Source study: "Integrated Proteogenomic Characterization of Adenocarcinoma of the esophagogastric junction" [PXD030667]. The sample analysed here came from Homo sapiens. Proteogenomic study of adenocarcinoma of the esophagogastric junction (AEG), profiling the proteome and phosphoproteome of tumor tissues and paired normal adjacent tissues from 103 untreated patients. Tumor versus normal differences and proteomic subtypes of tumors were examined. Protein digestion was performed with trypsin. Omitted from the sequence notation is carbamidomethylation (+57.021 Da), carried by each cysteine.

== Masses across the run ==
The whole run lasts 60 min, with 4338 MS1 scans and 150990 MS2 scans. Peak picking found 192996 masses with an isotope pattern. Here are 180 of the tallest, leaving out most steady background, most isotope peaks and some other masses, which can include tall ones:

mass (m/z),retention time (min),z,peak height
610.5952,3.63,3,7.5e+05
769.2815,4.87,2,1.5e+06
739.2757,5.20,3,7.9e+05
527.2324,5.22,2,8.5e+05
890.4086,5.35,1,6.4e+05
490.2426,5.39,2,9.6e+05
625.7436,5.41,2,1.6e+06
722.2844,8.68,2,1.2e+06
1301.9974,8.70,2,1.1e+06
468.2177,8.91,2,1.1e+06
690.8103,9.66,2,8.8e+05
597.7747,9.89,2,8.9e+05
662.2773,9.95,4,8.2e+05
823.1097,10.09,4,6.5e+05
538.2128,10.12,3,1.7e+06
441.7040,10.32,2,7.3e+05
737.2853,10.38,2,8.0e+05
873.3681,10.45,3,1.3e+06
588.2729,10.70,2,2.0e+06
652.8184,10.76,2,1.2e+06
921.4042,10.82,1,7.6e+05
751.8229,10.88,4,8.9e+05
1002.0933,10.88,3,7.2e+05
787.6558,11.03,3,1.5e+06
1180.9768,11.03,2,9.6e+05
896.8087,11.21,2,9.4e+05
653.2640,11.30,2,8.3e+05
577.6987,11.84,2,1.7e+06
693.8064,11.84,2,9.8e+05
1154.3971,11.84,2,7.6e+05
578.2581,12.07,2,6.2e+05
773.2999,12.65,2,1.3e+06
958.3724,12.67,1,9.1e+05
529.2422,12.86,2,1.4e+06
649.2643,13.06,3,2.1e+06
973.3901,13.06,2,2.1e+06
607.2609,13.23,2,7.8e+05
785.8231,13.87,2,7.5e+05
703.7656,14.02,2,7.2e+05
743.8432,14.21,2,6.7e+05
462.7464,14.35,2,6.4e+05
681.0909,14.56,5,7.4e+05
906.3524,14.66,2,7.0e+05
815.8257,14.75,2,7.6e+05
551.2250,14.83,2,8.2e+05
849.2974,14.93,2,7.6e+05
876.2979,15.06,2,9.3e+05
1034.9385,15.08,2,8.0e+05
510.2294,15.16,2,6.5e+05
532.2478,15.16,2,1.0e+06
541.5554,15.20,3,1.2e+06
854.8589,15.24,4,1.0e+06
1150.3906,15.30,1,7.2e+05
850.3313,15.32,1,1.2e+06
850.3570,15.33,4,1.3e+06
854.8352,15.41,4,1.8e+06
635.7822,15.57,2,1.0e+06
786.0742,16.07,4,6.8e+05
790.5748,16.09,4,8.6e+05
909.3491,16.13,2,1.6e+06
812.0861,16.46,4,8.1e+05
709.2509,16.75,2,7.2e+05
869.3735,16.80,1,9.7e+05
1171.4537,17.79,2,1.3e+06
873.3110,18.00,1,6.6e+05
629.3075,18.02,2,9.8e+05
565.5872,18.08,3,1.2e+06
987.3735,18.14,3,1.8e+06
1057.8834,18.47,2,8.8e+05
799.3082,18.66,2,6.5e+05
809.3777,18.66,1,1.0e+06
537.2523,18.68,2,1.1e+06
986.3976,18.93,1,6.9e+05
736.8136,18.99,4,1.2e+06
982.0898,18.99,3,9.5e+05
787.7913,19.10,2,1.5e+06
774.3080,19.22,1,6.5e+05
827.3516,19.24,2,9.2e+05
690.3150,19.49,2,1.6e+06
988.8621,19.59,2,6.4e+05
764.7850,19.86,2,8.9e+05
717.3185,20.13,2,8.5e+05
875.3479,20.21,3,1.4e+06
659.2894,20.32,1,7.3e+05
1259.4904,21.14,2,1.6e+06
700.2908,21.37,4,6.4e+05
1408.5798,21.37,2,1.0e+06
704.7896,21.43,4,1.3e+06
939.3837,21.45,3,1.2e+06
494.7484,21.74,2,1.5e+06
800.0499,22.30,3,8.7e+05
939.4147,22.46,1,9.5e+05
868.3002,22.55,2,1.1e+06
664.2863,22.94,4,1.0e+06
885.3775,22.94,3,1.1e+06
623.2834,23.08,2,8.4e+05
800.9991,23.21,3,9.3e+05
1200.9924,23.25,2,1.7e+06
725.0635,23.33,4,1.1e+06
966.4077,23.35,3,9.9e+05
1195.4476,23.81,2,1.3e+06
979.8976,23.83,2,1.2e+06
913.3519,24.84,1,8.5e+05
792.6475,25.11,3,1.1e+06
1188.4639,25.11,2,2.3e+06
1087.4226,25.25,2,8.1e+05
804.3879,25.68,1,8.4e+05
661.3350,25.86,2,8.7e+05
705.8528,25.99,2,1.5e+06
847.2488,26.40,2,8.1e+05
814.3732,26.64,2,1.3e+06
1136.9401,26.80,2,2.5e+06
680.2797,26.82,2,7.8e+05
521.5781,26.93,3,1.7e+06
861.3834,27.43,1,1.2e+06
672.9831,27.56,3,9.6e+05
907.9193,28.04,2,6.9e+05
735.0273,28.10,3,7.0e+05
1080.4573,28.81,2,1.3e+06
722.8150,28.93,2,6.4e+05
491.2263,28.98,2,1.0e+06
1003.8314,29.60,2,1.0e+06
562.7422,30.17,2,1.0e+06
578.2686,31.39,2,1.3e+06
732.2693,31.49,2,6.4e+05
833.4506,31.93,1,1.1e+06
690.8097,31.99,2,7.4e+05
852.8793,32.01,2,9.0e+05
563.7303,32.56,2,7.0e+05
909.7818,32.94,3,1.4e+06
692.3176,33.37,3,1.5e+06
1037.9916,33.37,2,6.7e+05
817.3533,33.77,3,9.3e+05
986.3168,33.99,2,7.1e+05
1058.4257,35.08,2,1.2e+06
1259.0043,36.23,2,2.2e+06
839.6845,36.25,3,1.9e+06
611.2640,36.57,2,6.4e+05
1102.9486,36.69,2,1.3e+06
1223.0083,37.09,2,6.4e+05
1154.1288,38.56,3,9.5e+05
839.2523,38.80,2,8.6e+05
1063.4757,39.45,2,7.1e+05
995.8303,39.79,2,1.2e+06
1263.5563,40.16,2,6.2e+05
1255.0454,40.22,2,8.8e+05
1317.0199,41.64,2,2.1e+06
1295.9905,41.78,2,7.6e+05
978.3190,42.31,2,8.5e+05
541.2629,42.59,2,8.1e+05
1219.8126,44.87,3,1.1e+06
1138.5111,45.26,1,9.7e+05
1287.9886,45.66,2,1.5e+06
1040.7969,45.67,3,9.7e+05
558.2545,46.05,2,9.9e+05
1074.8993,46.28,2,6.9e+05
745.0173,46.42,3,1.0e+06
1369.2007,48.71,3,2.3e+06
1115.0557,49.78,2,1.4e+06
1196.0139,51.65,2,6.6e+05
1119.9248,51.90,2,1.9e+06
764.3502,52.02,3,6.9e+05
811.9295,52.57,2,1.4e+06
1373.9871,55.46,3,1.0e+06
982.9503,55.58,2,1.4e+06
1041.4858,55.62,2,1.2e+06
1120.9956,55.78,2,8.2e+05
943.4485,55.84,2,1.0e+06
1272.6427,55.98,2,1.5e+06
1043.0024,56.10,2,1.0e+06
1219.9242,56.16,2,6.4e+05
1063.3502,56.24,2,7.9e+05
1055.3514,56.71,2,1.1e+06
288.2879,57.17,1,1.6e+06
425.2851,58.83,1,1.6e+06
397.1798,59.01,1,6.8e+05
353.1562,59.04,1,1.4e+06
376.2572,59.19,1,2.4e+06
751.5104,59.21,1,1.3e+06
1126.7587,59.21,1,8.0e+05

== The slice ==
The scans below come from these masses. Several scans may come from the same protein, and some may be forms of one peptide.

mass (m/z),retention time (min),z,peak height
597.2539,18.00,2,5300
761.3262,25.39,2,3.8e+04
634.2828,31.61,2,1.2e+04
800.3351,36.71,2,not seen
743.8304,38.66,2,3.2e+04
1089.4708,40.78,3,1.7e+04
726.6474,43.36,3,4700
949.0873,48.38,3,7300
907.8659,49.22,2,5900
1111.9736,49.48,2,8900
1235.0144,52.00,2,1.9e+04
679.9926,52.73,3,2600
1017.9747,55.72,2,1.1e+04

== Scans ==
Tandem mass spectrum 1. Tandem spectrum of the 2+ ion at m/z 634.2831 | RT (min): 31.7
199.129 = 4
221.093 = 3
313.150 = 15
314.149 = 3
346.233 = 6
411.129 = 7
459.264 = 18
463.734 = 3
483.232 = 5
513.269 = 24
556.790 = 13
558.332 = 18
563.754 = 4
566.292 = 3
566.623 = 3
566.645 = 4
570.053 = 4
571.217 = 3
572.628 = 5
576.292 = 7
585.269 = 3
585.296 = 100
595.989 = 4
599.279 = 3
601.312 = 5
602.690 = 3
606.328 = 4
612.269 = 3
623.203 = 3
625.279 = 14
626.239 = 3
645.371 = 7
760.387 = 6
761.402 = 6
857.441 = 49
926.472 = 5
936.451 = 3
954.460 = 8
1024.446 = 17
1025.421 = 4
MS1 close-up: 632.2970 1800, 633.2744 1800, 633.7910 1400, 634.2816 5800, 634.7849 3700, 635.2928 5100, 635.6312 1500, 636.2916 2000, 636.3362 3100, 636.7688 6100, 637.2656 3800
Sequence: GSVS[Phospho]PDSVGGGLR (near certain)
From: Tensin-3 (TNS3, Q68CZ2)
Explained peaks: 585.296 (prec-H3PO4++) | 857.441 (y9) | 513.269 (y11-H3PO4++) | 558.332 (y6) | 459.264 (y5) | 1024.446 (y10) | 313.150 (b4-H3PO4) | 625.279 (prec-H2O++) | 556.790 (y12-H3PO4++) | 411.129 (b4) | 645.371 (y7) | 760.387 (y8) | 926.472 (y10-H3PO4) | 612.269 (b7-H3PO4) | 463.734 (y10-H3PO4++) | 623.203 (b6)

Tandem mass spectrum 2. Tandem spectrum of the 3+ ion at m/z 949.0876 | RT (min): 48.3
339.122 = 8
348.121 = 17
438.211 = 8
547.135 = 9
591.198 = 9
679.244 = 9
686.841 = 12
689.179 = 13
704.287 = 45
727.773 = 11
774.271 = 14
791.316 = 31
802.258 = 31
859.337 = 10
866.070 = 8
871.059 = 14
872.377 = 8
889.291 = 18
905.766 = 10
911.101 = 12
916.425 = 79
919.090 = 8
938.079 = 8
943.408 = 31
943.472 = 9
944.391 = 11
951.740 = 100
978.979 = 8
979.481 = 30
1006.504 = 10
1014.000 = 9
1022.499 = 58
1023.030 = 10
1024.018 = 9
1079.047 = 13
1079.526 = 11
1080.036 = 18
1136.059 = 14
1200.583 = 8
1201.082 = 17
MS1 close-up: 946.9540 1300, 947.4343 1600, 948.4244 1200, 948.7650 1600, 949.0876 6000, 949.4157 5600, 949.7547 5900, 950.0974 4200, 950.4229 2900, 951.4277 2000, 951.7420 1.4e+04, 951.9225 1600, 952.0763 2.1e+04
Sequence: DS[Phospho]YENLSADGEVLHTQGPVDGSLYAK (very likely)
From: Tensin-3 (TNS3, Q68CZ2)
Explained peaks: 916.425 (prec-H3PO4+++) | 1022.499 (y20++) | 704.287 (b6-H3PO4) | 802.258 (b6) | 943.408 (prec-NH3+++) | 791.316 (b7-H3PO4) | 889.291 (b7) | 348.121 (b3-H3PO4) | 1201.082 (y23++ 13C) | 1136.059 (y22++) | 774.271 (a6) | 1079.047 (y21++) | 689.179 (b5) | 686.841 (y13++) | 1006.504 (y10) | 943.472 (y18++) | 591.198 (b5-H3PO4) | 1200.583 (y23++) | 978.979 (y19++)

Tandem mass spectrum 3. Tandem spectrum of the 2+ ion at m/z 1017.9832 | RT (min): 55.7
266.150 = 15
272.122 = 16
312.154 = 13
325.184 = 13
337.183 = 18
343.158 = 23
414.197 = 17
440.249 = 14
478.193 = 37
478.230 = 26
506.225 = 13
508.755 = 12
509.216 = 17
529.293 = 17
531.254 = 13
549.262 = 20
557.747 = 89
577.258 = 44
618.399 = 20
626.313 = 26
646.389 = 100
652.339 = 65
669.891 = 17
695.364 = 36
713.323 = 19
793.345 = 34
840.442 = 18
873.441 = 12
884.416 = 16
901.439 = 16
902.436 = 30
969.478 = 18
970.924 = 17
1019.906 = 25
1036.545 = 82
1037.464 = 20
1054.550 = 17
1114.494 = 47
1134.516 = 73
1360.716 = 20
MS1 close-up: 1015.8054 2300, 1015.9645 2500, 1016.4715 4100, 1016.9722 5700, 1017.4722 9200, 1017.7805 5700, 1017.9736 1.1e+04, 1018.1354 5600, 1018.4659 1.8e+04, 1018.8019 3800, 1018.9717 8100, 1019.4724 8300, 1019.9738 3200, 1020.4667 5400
Sequence: AGVDYAPNLPPFPS[Phospho]PADVK (very likely)
From: Tensin-3 (TNS3, Q68CZ2)
Explained peaks: 1036.545 (y10-H3PO4) | 1134.516 (y10) | 577.258 (b6) | 695.364 (y7-H3PO4) | 793.345 (y7) | 478.230 (a5) | 343.158 (b4) | 1037.464 (y9) | 549.262 (a6) | 1360.716 (y13-H3PO4) | 529.293 (y5) | 884.416 (b9-NH3) | 901.439 (b9) | 272.122 (int. GVD) | 325.184 (int. PNL) | 506.225 (b5) | 873.441 (a9)

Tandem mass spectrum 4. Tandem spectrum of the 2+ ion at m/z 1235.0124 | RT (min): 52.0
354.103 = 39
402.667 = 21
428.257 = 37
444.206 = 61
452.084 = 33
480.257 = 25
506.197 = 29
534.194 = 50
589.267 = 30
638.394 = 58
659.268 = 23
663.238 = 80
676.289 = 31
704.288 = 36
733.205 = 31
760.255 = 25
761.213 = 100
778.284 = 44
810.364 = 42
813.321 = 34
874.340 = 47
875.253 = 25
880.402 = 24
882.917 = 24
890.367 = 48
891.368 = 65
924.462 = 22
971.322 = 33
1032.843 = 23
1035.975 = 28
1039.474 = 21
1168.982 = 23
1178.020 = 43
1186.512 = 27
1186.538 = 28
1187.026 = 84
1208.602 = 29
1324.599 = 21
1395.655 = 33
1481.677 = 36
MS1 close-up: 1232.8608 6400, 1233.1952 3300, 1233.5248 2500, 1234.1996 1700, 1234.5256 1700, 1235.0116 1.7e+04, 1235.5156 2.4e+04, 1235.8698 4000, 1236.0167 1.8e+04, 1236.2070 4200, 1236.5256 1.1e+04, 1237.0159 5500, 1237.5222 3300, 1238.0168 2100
Sequence: WDS[Phospho]YENLSADGEVLHTQGPVDG (very likely)
From: Tensin-3 (TNS3, Q68CZ2)
Explained peaks: 761.213 (b5) | 663.238 (b5-H3PO4) | 444.206 (y5) | 534.194 (b4-H3PO4) | 890.367 (b7-H3PO4) | 810.364 (y8) | 1481.677 (y15) | 971.322 (b7-NH3) | 875.253 (b6)

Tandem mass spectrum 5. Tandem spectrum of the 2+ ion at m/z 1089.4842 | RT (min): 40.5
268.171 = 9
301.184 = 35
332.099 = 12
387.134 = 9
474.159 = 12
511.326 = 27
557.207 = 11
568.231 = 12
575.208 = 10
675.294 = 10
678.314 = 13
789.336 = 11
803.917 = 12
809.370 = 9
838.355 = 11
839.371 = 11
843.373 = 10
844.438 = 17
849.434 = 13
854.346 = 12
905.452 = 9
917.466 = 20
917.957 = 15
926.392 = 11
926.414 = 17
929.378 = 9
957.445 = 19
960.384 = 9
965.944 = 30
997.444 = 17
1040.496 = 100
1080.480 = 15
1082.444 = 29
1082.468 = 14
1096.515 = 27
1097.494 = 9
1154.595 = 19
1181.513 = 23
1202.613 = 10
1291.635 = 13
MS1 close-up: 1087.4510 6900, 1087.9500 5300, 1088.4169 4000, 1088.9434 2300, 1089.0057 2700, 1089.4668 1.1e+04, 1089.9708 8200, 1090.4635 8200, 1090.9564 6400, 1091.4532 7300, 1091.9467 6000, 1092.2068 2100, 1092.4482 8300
Sequence: SCPETLTHAVGMSES[Phospho]PIGPK (very likely); or SCPETLTHAVGMS[Phospho]ESPIGPK (long shot)
Too few site-determining ions to place the modification firmly.
From: Tensin-3 (TNS3, Q68CZ2)
Explained peaks under the best match: 1040.496 (prec-H3PO4++) | 301.184 (y3) | 965.944 (y18++) | 1096.515 (b10) | 511.326 (y5) | 1181.513 (y11) | 1154.595 (y12-H3PO4) | 957.445 (y18-NH3++) | 997.444 (b9) | 926.414 (b8) | 1080.480 (prec-H2O++) | 1082.468 (y10) | 678.314 (y6) | 1291.635 (y13-H3PO4) | 474.159 (b4) | 803.917 (y16-H3PO4++) | 789.336 (b7) | 557.207 (b5-H2O) | 575.208 (b5)

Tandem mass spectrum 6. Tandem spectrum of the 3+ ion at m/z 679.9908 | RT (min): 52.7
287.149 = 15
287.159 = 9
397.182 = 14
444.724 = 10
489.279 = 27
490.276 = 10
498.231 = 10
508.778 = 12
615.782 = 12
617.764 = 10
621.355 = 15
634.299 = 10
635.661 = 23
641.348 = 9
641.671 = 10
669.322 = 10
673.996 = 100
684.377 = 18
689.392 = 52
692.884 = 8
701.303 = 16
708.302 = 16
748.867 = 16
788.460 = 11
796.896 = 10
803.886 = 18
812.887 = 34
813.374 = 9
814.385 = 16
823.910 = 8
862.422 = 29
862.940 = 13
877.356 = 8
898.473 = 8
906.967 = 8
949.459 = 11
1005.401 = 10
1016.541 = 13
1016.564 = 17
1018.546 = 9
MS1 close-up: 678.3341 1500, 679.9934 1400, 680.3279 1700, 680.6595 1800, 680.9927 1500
Sequence: QWVESS[Phospho]PKPMVSLLGSGR (likely); or QWVES[Phospho]SPKPMVSLLGSGR (long shot)
Too few site-determining ions to place the modification firmly.
From: Tensin-3 (TNS3, Q68CZ2)
Explained peaks under the best match: 673.996 (prec-H2O+++) | 689.392 (y7) | 812.887 (y15++) | 862.422 (y16++) | 489.279 (y5) | 803.886 (y15-H2O++) | 1016.564 (y10) | 287.149 (a2) | 621.355 (y12++) | 397.182 (b3-NH3) | 508.778 (y10++) | 788.460 (y8) | 1005.401 (b8-NH3)

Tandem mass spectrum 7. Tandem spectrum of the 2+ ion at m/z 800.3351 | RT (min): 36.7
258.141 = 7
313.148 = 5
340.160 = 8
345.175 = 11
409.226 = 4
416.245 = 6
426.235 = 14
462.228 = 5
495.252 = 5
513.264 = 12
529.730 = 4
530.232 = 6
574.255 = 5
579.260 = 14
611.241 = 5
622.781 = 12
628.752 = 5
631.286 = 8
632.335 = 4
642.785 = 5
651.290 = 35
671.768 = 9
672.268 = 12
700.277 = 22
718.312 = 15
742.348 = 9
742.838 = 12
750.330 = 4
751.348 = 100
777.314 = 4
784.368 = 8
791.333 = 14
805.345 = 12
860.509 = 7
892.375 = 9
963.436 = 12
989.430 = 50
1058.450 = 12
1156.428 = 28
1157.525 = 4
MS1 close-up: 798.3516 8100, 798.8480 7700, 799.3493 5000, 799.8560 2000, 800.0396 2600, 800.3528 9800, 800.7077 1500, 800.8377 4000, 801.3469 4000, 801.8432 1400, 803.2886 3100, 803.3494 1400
Sequence: SLGSVS[Phospho]PSSSGFSSPH (near certain)
From: Tensin-3 (TNS3, Q68CZ2)
Explained peaks: 751.348 (prec-H3PO4++) | 989.430 (y10) | 651.290 (y14-H3PO4++) | 1156.428 (y11) | 700.277 (y14++) | 718.312 (y7) | 426.235 (b5-H2O) | 791.333 (prec-H2O++) | 579.260 (y12-H3PO4++) | 622.781 (y13-H3PO4++) | 513.264 (b6-H3PO4) | 805.345 (y8) | 672.268 (y13++ 13C) | 1058.450 (y11-H3PO4) | 345.175 (b4) | 892.375 (y9) | 671.768 (y13++) | 631.286 (y6) | 340.160 (y3) | 258.141 (b3) | 611.241 (b6) | 574.255 (y5) | 1157.525 (y12-H3PO4) | 529.730 (y11-H3PO4++) | 777.314 (b8-H2O)

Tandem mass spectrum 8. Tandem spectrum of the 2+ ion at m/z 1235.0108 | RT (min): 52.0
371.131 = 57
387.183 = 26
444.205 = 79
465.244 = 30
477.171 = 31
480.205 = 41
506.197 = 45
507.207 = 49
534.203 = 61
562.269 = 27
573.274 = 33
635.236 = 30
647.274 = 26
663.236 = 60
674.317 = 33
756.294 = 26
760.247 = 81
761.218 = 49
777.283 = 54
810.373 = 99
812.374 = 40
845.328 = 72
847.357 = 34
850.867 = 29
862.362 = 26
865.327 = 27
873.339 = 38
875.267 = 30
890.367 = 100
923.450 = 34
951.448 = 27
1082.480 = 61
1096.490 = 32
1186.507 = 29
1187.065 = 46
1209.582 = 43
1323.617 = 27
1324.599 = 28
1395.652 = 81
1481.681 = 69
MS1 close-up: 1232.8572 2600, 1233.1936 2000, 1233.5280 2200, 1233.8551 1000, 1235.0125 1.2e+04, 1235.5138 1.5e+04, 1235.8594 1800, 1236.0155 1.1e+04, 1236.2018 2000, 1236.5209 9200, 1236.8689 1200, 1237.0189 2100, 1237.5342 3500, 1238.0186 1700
The same precursor as scan 4 and at about the same time. The peaks in common include that scan's b5, b6, y5, y8 and y15.
Sequence: WDS[Phospho]YENLSADGEVLHTQGPVDG (very likely)
From: Tensin-3 (TNS3, Q68CZ2)
Explained peaks: 890.367 (b7-H3PO4) | 810.373 (y8) | 444.205 (y5) | 1481.681 (y15) | 534.203 (b4-H3PO4) | 663.236 (b5-H3PO4) | 371.131 (b3-H3PO4) | 777.283 (b6-H3PO4) | 761.218 (b5) | 923.450 (y9) | 875.267 (b6) | 1323.617 (y13) | 387.183 (y4)

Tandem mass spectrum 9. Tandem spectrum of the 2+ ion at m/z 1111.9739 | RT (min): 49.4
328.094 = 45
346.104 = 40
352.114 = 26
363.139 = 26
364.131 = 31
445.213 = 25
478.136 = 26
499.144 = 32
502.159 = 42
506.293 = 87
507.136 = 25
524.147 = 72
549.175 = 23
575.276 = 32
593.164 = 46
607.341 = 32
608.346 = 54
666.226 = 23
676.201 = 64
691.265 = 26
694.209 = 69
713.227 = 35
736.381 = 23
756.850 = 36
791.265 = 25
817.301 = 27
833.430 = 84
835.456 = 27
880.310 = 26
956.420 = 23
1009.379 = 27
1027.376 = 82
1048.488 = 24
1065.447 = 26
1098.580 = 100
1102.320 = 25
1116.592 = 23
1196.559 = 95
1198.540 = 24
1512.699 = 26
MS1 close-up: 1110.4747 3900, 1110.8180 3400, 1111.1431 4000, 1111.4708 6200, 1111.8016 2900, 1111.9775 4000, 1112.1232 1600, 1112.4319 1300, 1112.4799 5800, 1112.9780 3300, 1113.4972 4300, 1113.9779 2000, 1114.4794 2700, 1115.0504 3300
Sequence: ESM[Oxidation]CSTPAFPVS[Phospho]PETPYVK (very likely)
From: Tensin-3 (TNS3, Q68CZ2)
Explained peaks: 1098.580 (y10-H3PO4) | 1196.559 (y10) | 506.293 (y4) | 833.430 (y7) | 1027.376 (b9) | 524.147 (b4) | 694.209 (b6-H2O) | 593.164 (b5-H2O) | 346.104 (b3-H2O) | 607.341 (y5) | 880.310 (b8) | 691.265 (int. PVS[Phospho]PET) | 791.265 (b7-H2O) | 736.381 (y6)

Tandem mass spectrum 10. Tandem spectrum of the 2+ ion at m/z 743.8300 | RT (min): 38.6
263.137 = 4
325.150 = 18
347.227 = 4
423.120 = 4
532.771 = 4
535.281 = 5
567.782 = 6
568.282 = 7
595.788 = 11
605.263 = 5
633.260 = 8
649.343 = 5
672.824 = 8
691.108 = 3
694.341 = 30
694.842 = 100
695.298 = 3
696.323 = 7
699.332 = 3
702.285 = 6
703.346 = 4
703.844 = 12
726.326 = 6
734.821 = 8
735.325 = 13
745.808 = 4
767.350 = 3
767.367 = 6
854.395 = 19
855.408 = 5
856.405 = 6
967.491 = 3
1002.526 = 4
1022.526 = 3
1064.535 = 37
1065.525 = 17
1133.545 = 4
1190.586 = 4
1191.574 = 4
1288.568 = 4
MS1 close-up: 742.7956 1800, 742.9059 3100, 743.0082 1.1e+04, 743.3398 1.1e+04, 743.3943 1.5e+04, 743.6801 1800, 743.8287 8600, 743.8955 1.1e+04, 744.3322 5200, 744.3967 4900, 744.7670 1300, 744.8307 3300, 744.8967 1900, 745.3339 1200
Sequence: PTGS[Phospho]PLSAEFSGTR (near certain)
From: Tensin-3 (TNS3, Q68CZ2)
Explained peaks: 694.842 (prec-H3PO4++) | 1064.535 (y10) | 854.395 (y8) | 325.150 (b4-H3PO4) | 735.325 (prec-NH3++) | 595.788 (y12-H3PO4++) | 633.260 (b6) | 734.821 (prec-H2O++) | 696.323 (y6) | 767.367 (y7) | 702.285 (b7-H2O) | 535.281 (b6-H3PO4) | 605.263 (a6) | 1133.545 (y11-H3PO4) | 1190.586 (y12-H3PO4) | 423.120 (b4) | 1288.568 (y12) | 532.771 (y10++) | 695.298 (y13++) | 967.491 (y9)

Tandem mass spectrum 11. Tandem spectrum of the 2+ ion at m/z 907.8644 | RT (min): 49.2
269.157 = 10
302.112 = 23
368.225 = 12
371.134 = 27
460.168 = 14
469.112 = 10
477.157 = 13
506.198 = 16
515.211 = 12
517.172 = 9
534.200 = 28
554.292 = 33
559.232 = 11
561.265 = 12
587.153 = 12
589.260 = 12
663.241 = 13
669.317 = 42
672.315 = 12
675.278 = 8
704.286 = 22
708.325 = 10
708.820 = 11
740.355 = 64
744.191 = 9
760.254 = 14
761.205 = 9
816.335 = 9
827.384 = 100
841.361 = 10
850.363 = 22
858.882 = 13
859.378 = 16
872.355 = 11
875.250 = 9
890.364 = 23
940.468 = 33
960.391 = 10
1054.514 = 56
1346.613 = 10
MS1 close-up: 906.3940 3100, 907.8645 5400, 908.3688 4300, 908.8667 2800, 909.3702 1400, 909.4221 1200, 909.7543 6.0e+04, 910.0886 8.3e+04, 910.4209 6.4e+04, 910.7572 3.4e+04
Compared with scan 8, this peptide measures about 654.29 Da lighter. The peaks in common include scan 8's b5 and b6. Moved by the same mass: scan 8's y9 to 269.157 (y2 here), y13 to 669.317 (y6 here), y15 to 827.384 (y8 here).
Sequence: WDS[Phospho]YENLSADGEVLH (near certain)
From: Tensin-3 (TNS3, Q68CZ2)
Explained peaks: 827.384 (y8) | 740.355 (y7) | 1054.514 (y10) | 669.317 (y6) | 554.292 (y5) | 940.468 (y9) | 534.200 (b4-H3PO4) | 371.134 (b3-H3PO4) | 302.112 (b2) | 890.364 (b7-H3PO4) | 859.378 (prec-H3PO4++ 13C) | 858.882 (prec-H3PO4++) | 663.241 (b5-H3PO4) | 368.225 (y3) | 269.157 (y2) | 1346.613 (y12) | 708.325 (y13-H3PO4++) | 469.112 (b3) | 761.205 (b5) | 875.250 (b6)

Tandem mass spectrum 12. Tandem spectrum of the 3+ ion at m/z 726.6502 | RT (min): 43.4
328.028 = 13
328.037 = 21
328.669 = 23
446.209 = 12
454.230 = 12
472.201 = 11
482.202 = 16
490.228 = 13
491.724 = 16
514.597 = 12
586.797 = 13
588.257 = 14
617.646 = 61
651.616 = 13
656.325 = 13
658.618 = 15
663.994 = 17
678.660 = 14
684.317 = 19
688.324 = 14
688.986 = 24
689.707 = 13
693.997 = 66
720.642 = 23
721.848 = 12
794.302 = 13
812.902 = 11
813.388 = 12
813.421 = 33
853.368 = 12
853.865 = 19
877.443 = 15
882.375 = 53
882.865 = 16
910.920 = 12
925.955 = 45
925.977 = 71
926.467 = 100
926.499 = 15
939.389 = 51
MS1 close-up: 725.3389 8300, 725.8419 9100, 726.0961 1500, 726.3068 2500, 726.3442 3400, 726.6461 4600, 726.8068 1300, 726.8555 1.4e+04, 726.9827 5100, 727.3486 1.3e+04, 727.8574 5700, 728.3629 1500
Sequence: S[Phospho]CPETLTHAVGMSESPIGPK (likely); or SCPETLTHAVGMSES[Phospho]PIGPK (long shot); or SCPETLTHAVGMS[Phospho]ESPIGPK (long shot)
Too few site-determining ions to place the modification firmly.
From: Tensin-3 (TNS3, Q68CZ2)
Explained peaks under the best match: 925.977 (y18++) | 693.997 (prec-H3PO4+++) | 617.646 (y18+++) | 939.389 (b17++) | 720.642 (prec-H2O+++) | 328.037 (b2) | 882.865 (b16++) | 877.443 (y17++) | 586.797 (y12++) | 490.228 (b9-H3PO4++)

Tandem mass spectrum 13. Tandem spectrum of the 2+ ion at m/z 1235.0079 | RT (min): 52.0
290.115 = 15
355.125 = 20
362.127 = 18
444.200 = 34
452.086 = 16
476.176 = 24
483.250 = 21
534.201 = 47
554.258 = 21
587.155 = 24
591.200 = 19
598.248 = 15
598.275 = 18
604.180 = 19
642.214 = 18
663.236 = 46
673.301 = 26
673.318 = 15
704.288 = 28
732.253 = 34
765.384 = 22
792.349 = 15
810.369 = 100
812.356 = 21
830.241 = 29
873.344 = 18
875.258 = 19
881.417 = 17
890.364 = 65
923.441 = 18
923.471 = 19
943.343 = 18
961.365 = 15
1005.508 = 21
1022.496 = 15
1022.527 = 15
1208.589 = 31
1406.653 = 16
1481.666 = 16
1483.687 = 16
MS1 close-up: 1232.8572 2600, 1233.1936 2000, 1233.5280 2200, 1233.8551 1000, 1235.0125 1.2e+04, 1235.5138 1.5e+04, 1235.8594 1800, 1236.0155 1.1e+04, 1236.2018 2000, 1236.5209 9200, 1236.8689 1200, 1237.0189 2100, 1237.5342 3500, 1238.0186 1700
The same precursor as scan 8 and at about the same time. Shared peaks include scan 8's b6, y8, y9 and y15.
Sequence: WDS[Phospho]YENLSADGEVLHTQGPVDG (very likely)
From: Tensin-3 (TNS3, Q68CZ2)
Explained peaks: 810.369 (y8) | 890.364 (b7-H3PO4) | 534.201 (b4-H3PO4) | 663.236 (b5-H3PO4) | 1208.589 (y12) | 1005.508 (y10-NH3) | 554.258 (y6-H2O) | 923.471 (y9) | 875.258 (b6) | 1481.666 (y15) | 1022.527 (y10) | 673.318 (y7) | 792.349 (y8-H2O)

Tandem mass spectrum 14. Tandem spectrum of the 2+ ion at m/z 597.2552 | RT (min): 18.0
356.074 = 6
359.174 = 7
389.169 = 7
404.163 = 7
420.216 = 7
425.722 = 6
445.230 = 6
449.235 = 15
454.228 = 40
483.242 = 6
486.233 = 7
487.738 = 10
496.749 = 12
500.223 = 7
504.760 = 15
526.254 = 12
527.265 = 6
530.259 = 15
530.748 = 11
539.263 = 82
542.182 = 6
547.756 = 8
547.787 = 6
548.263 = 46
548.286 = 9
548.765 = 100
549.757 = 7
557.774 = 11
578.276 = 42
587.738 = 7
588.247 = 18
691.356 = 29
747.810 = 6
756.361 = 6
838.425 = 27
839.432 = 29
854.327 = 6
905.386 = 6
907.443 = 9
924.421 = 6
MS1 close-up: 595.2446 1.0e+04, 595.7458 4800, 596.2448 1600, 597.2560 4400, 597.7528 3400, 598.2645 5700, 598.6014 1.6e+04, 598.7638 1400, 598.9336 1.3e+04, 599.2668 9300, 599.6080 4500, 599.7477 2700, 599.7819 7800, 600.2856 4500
Sequence: STS[Phospho]FIEHHR (very likely)
From: Zinc finger protein 90 homolog (ZFP90, Q8TF47)
Explained peaks: 548.263 (prec-H3PO4++) | 578.276 (y4) | 454.228 (y7-H3PO4++) | 691.356 (y5) | 839.432 (y6 13C) | 838.425 (y6) | 588.247 (prec-H2O++) | 449.235 (y3) | 504.760 (y8-H3PO4++) | 907.443 (y7-H3PO4) | 527.265 (int. FIEH)

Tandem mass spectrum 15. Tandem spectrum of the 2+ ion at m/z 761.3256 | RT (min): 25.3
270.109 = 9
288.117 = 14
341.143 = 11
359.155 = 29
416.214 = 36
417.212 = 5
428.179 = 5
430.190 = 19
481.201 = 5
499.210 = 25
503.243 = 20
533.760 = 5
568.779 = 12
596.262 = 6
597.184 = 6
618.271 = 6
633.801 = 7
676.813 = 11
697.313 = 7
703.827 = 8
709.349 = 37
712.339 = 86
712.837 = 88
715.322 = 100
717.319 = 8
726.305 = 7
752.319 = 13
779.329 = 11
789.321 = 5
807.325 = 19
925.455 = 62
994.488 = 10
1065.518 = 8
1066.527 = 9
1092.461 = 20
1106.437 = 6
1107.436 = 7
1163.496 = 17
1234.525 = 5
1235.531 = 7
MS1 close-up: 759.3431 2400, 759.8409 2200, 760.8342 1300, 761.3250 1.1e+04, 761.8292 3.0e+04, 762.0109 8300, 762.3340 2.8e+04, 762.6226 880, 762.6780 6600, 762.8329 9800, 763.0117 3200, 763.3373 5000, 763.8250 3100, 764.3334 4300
Sequence: ASEAAS[Phospho]PLPDSPGDK (near certain)
From: Tensin-3 (TNS3, Q68CZ2)
Explained peaks: 715.322 (y7) | 712.837 (prec-H3PO4++ 13C) | 712.339 (prec-H3PO4++) | 925.455 (y9) | 709.349 (b8-H3PO4) | 416.214 (y4) | 359.155 (b4) | 499.210 (b6-H3PO4) | 1092.461 (y10) | 503.243 (y5) | 807.325 (b8) | 430.190 (b5) | 1163.496 (y11) | 288.117 (b3) | 752.319 (prec-H2O++) | 568.779 (y12-H3PO4++) | 341.143 (b4-H2O) | 779.329 (a8) | 676.813 (y14-H3PO4++) | 994.488 (y10-H3PO4) | 270.109 (b3-H2O) | 1066.527 (y11-H3PO4 13C) | 1065.518 (y11-H3PO4) | 1107.436 (b11 13C) | 1235.531 (y12 13C) | 697.313 (y7-H2O) | 596.262 (b7-H3PO4) | 618.271 (y6) | 1106.437 (b11) | 597.184 (b6) | 1234.525 (y12) | 789.321 (b8-H2O)

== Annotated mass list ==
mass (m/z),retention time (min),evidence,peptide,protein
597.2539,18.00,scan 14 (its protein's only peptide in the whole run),STS[Phospho]FIEHHR,ZFP90 (rests on one peptide)
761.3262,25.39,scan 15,ASEAAS[Phospho]PLPDSPGDK,TNS3
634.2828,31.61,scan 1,GSVS[Phospho]PDSVGGGLR,TNS3
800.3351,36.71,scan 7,SLGSVS[Phospho]PSSSGFSSPH,TNS3
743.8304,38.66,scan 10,PTGS[Phospho]PLSAEFSGTR,TNS3
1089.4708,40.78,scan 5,SCPETLTHAVGMSES[Phospho]PIGPK (site uncertain),TNS3
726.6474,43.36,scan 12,S[Phospho]CPETLTHAVGMSESPIGPK (site uncertain),TNS3
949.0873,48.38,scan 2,DS[Phospho]YENLSADGEVLHTQGPVDGSLYAK,TNS3
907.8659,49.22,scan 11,WDS[Phospho]YENLSADGEVLH,TNS3
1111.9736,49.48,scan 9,ESM[Oxidation]CSTPAFPVS[Phospho]PETPYVK,TNS3
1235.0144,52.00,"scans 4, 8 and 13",WDS[Phospho]YENLSADGEVLHTQGPVDG,TNS3
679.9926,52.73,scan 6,QWVESS[Phospho]PKPMVSLLGSGR (site uncertain),TNS3
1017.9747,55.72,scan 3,AGVDYAPNLPPFPS[Phospho]PADVK,TNS3

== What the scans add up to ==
- Scans 1, 2, 3, 4, 5, 6, 7, 8, 9, 10, 11, 12, 13 and 15: 11 peptides of Tensin-3 (TNS3, Q68CZ2). These scans cover residues 330-356, 729-741, 798-816, 839-857, 887-906, 948-979, 1110-1125 and 1144-1158 of its 1445 residues.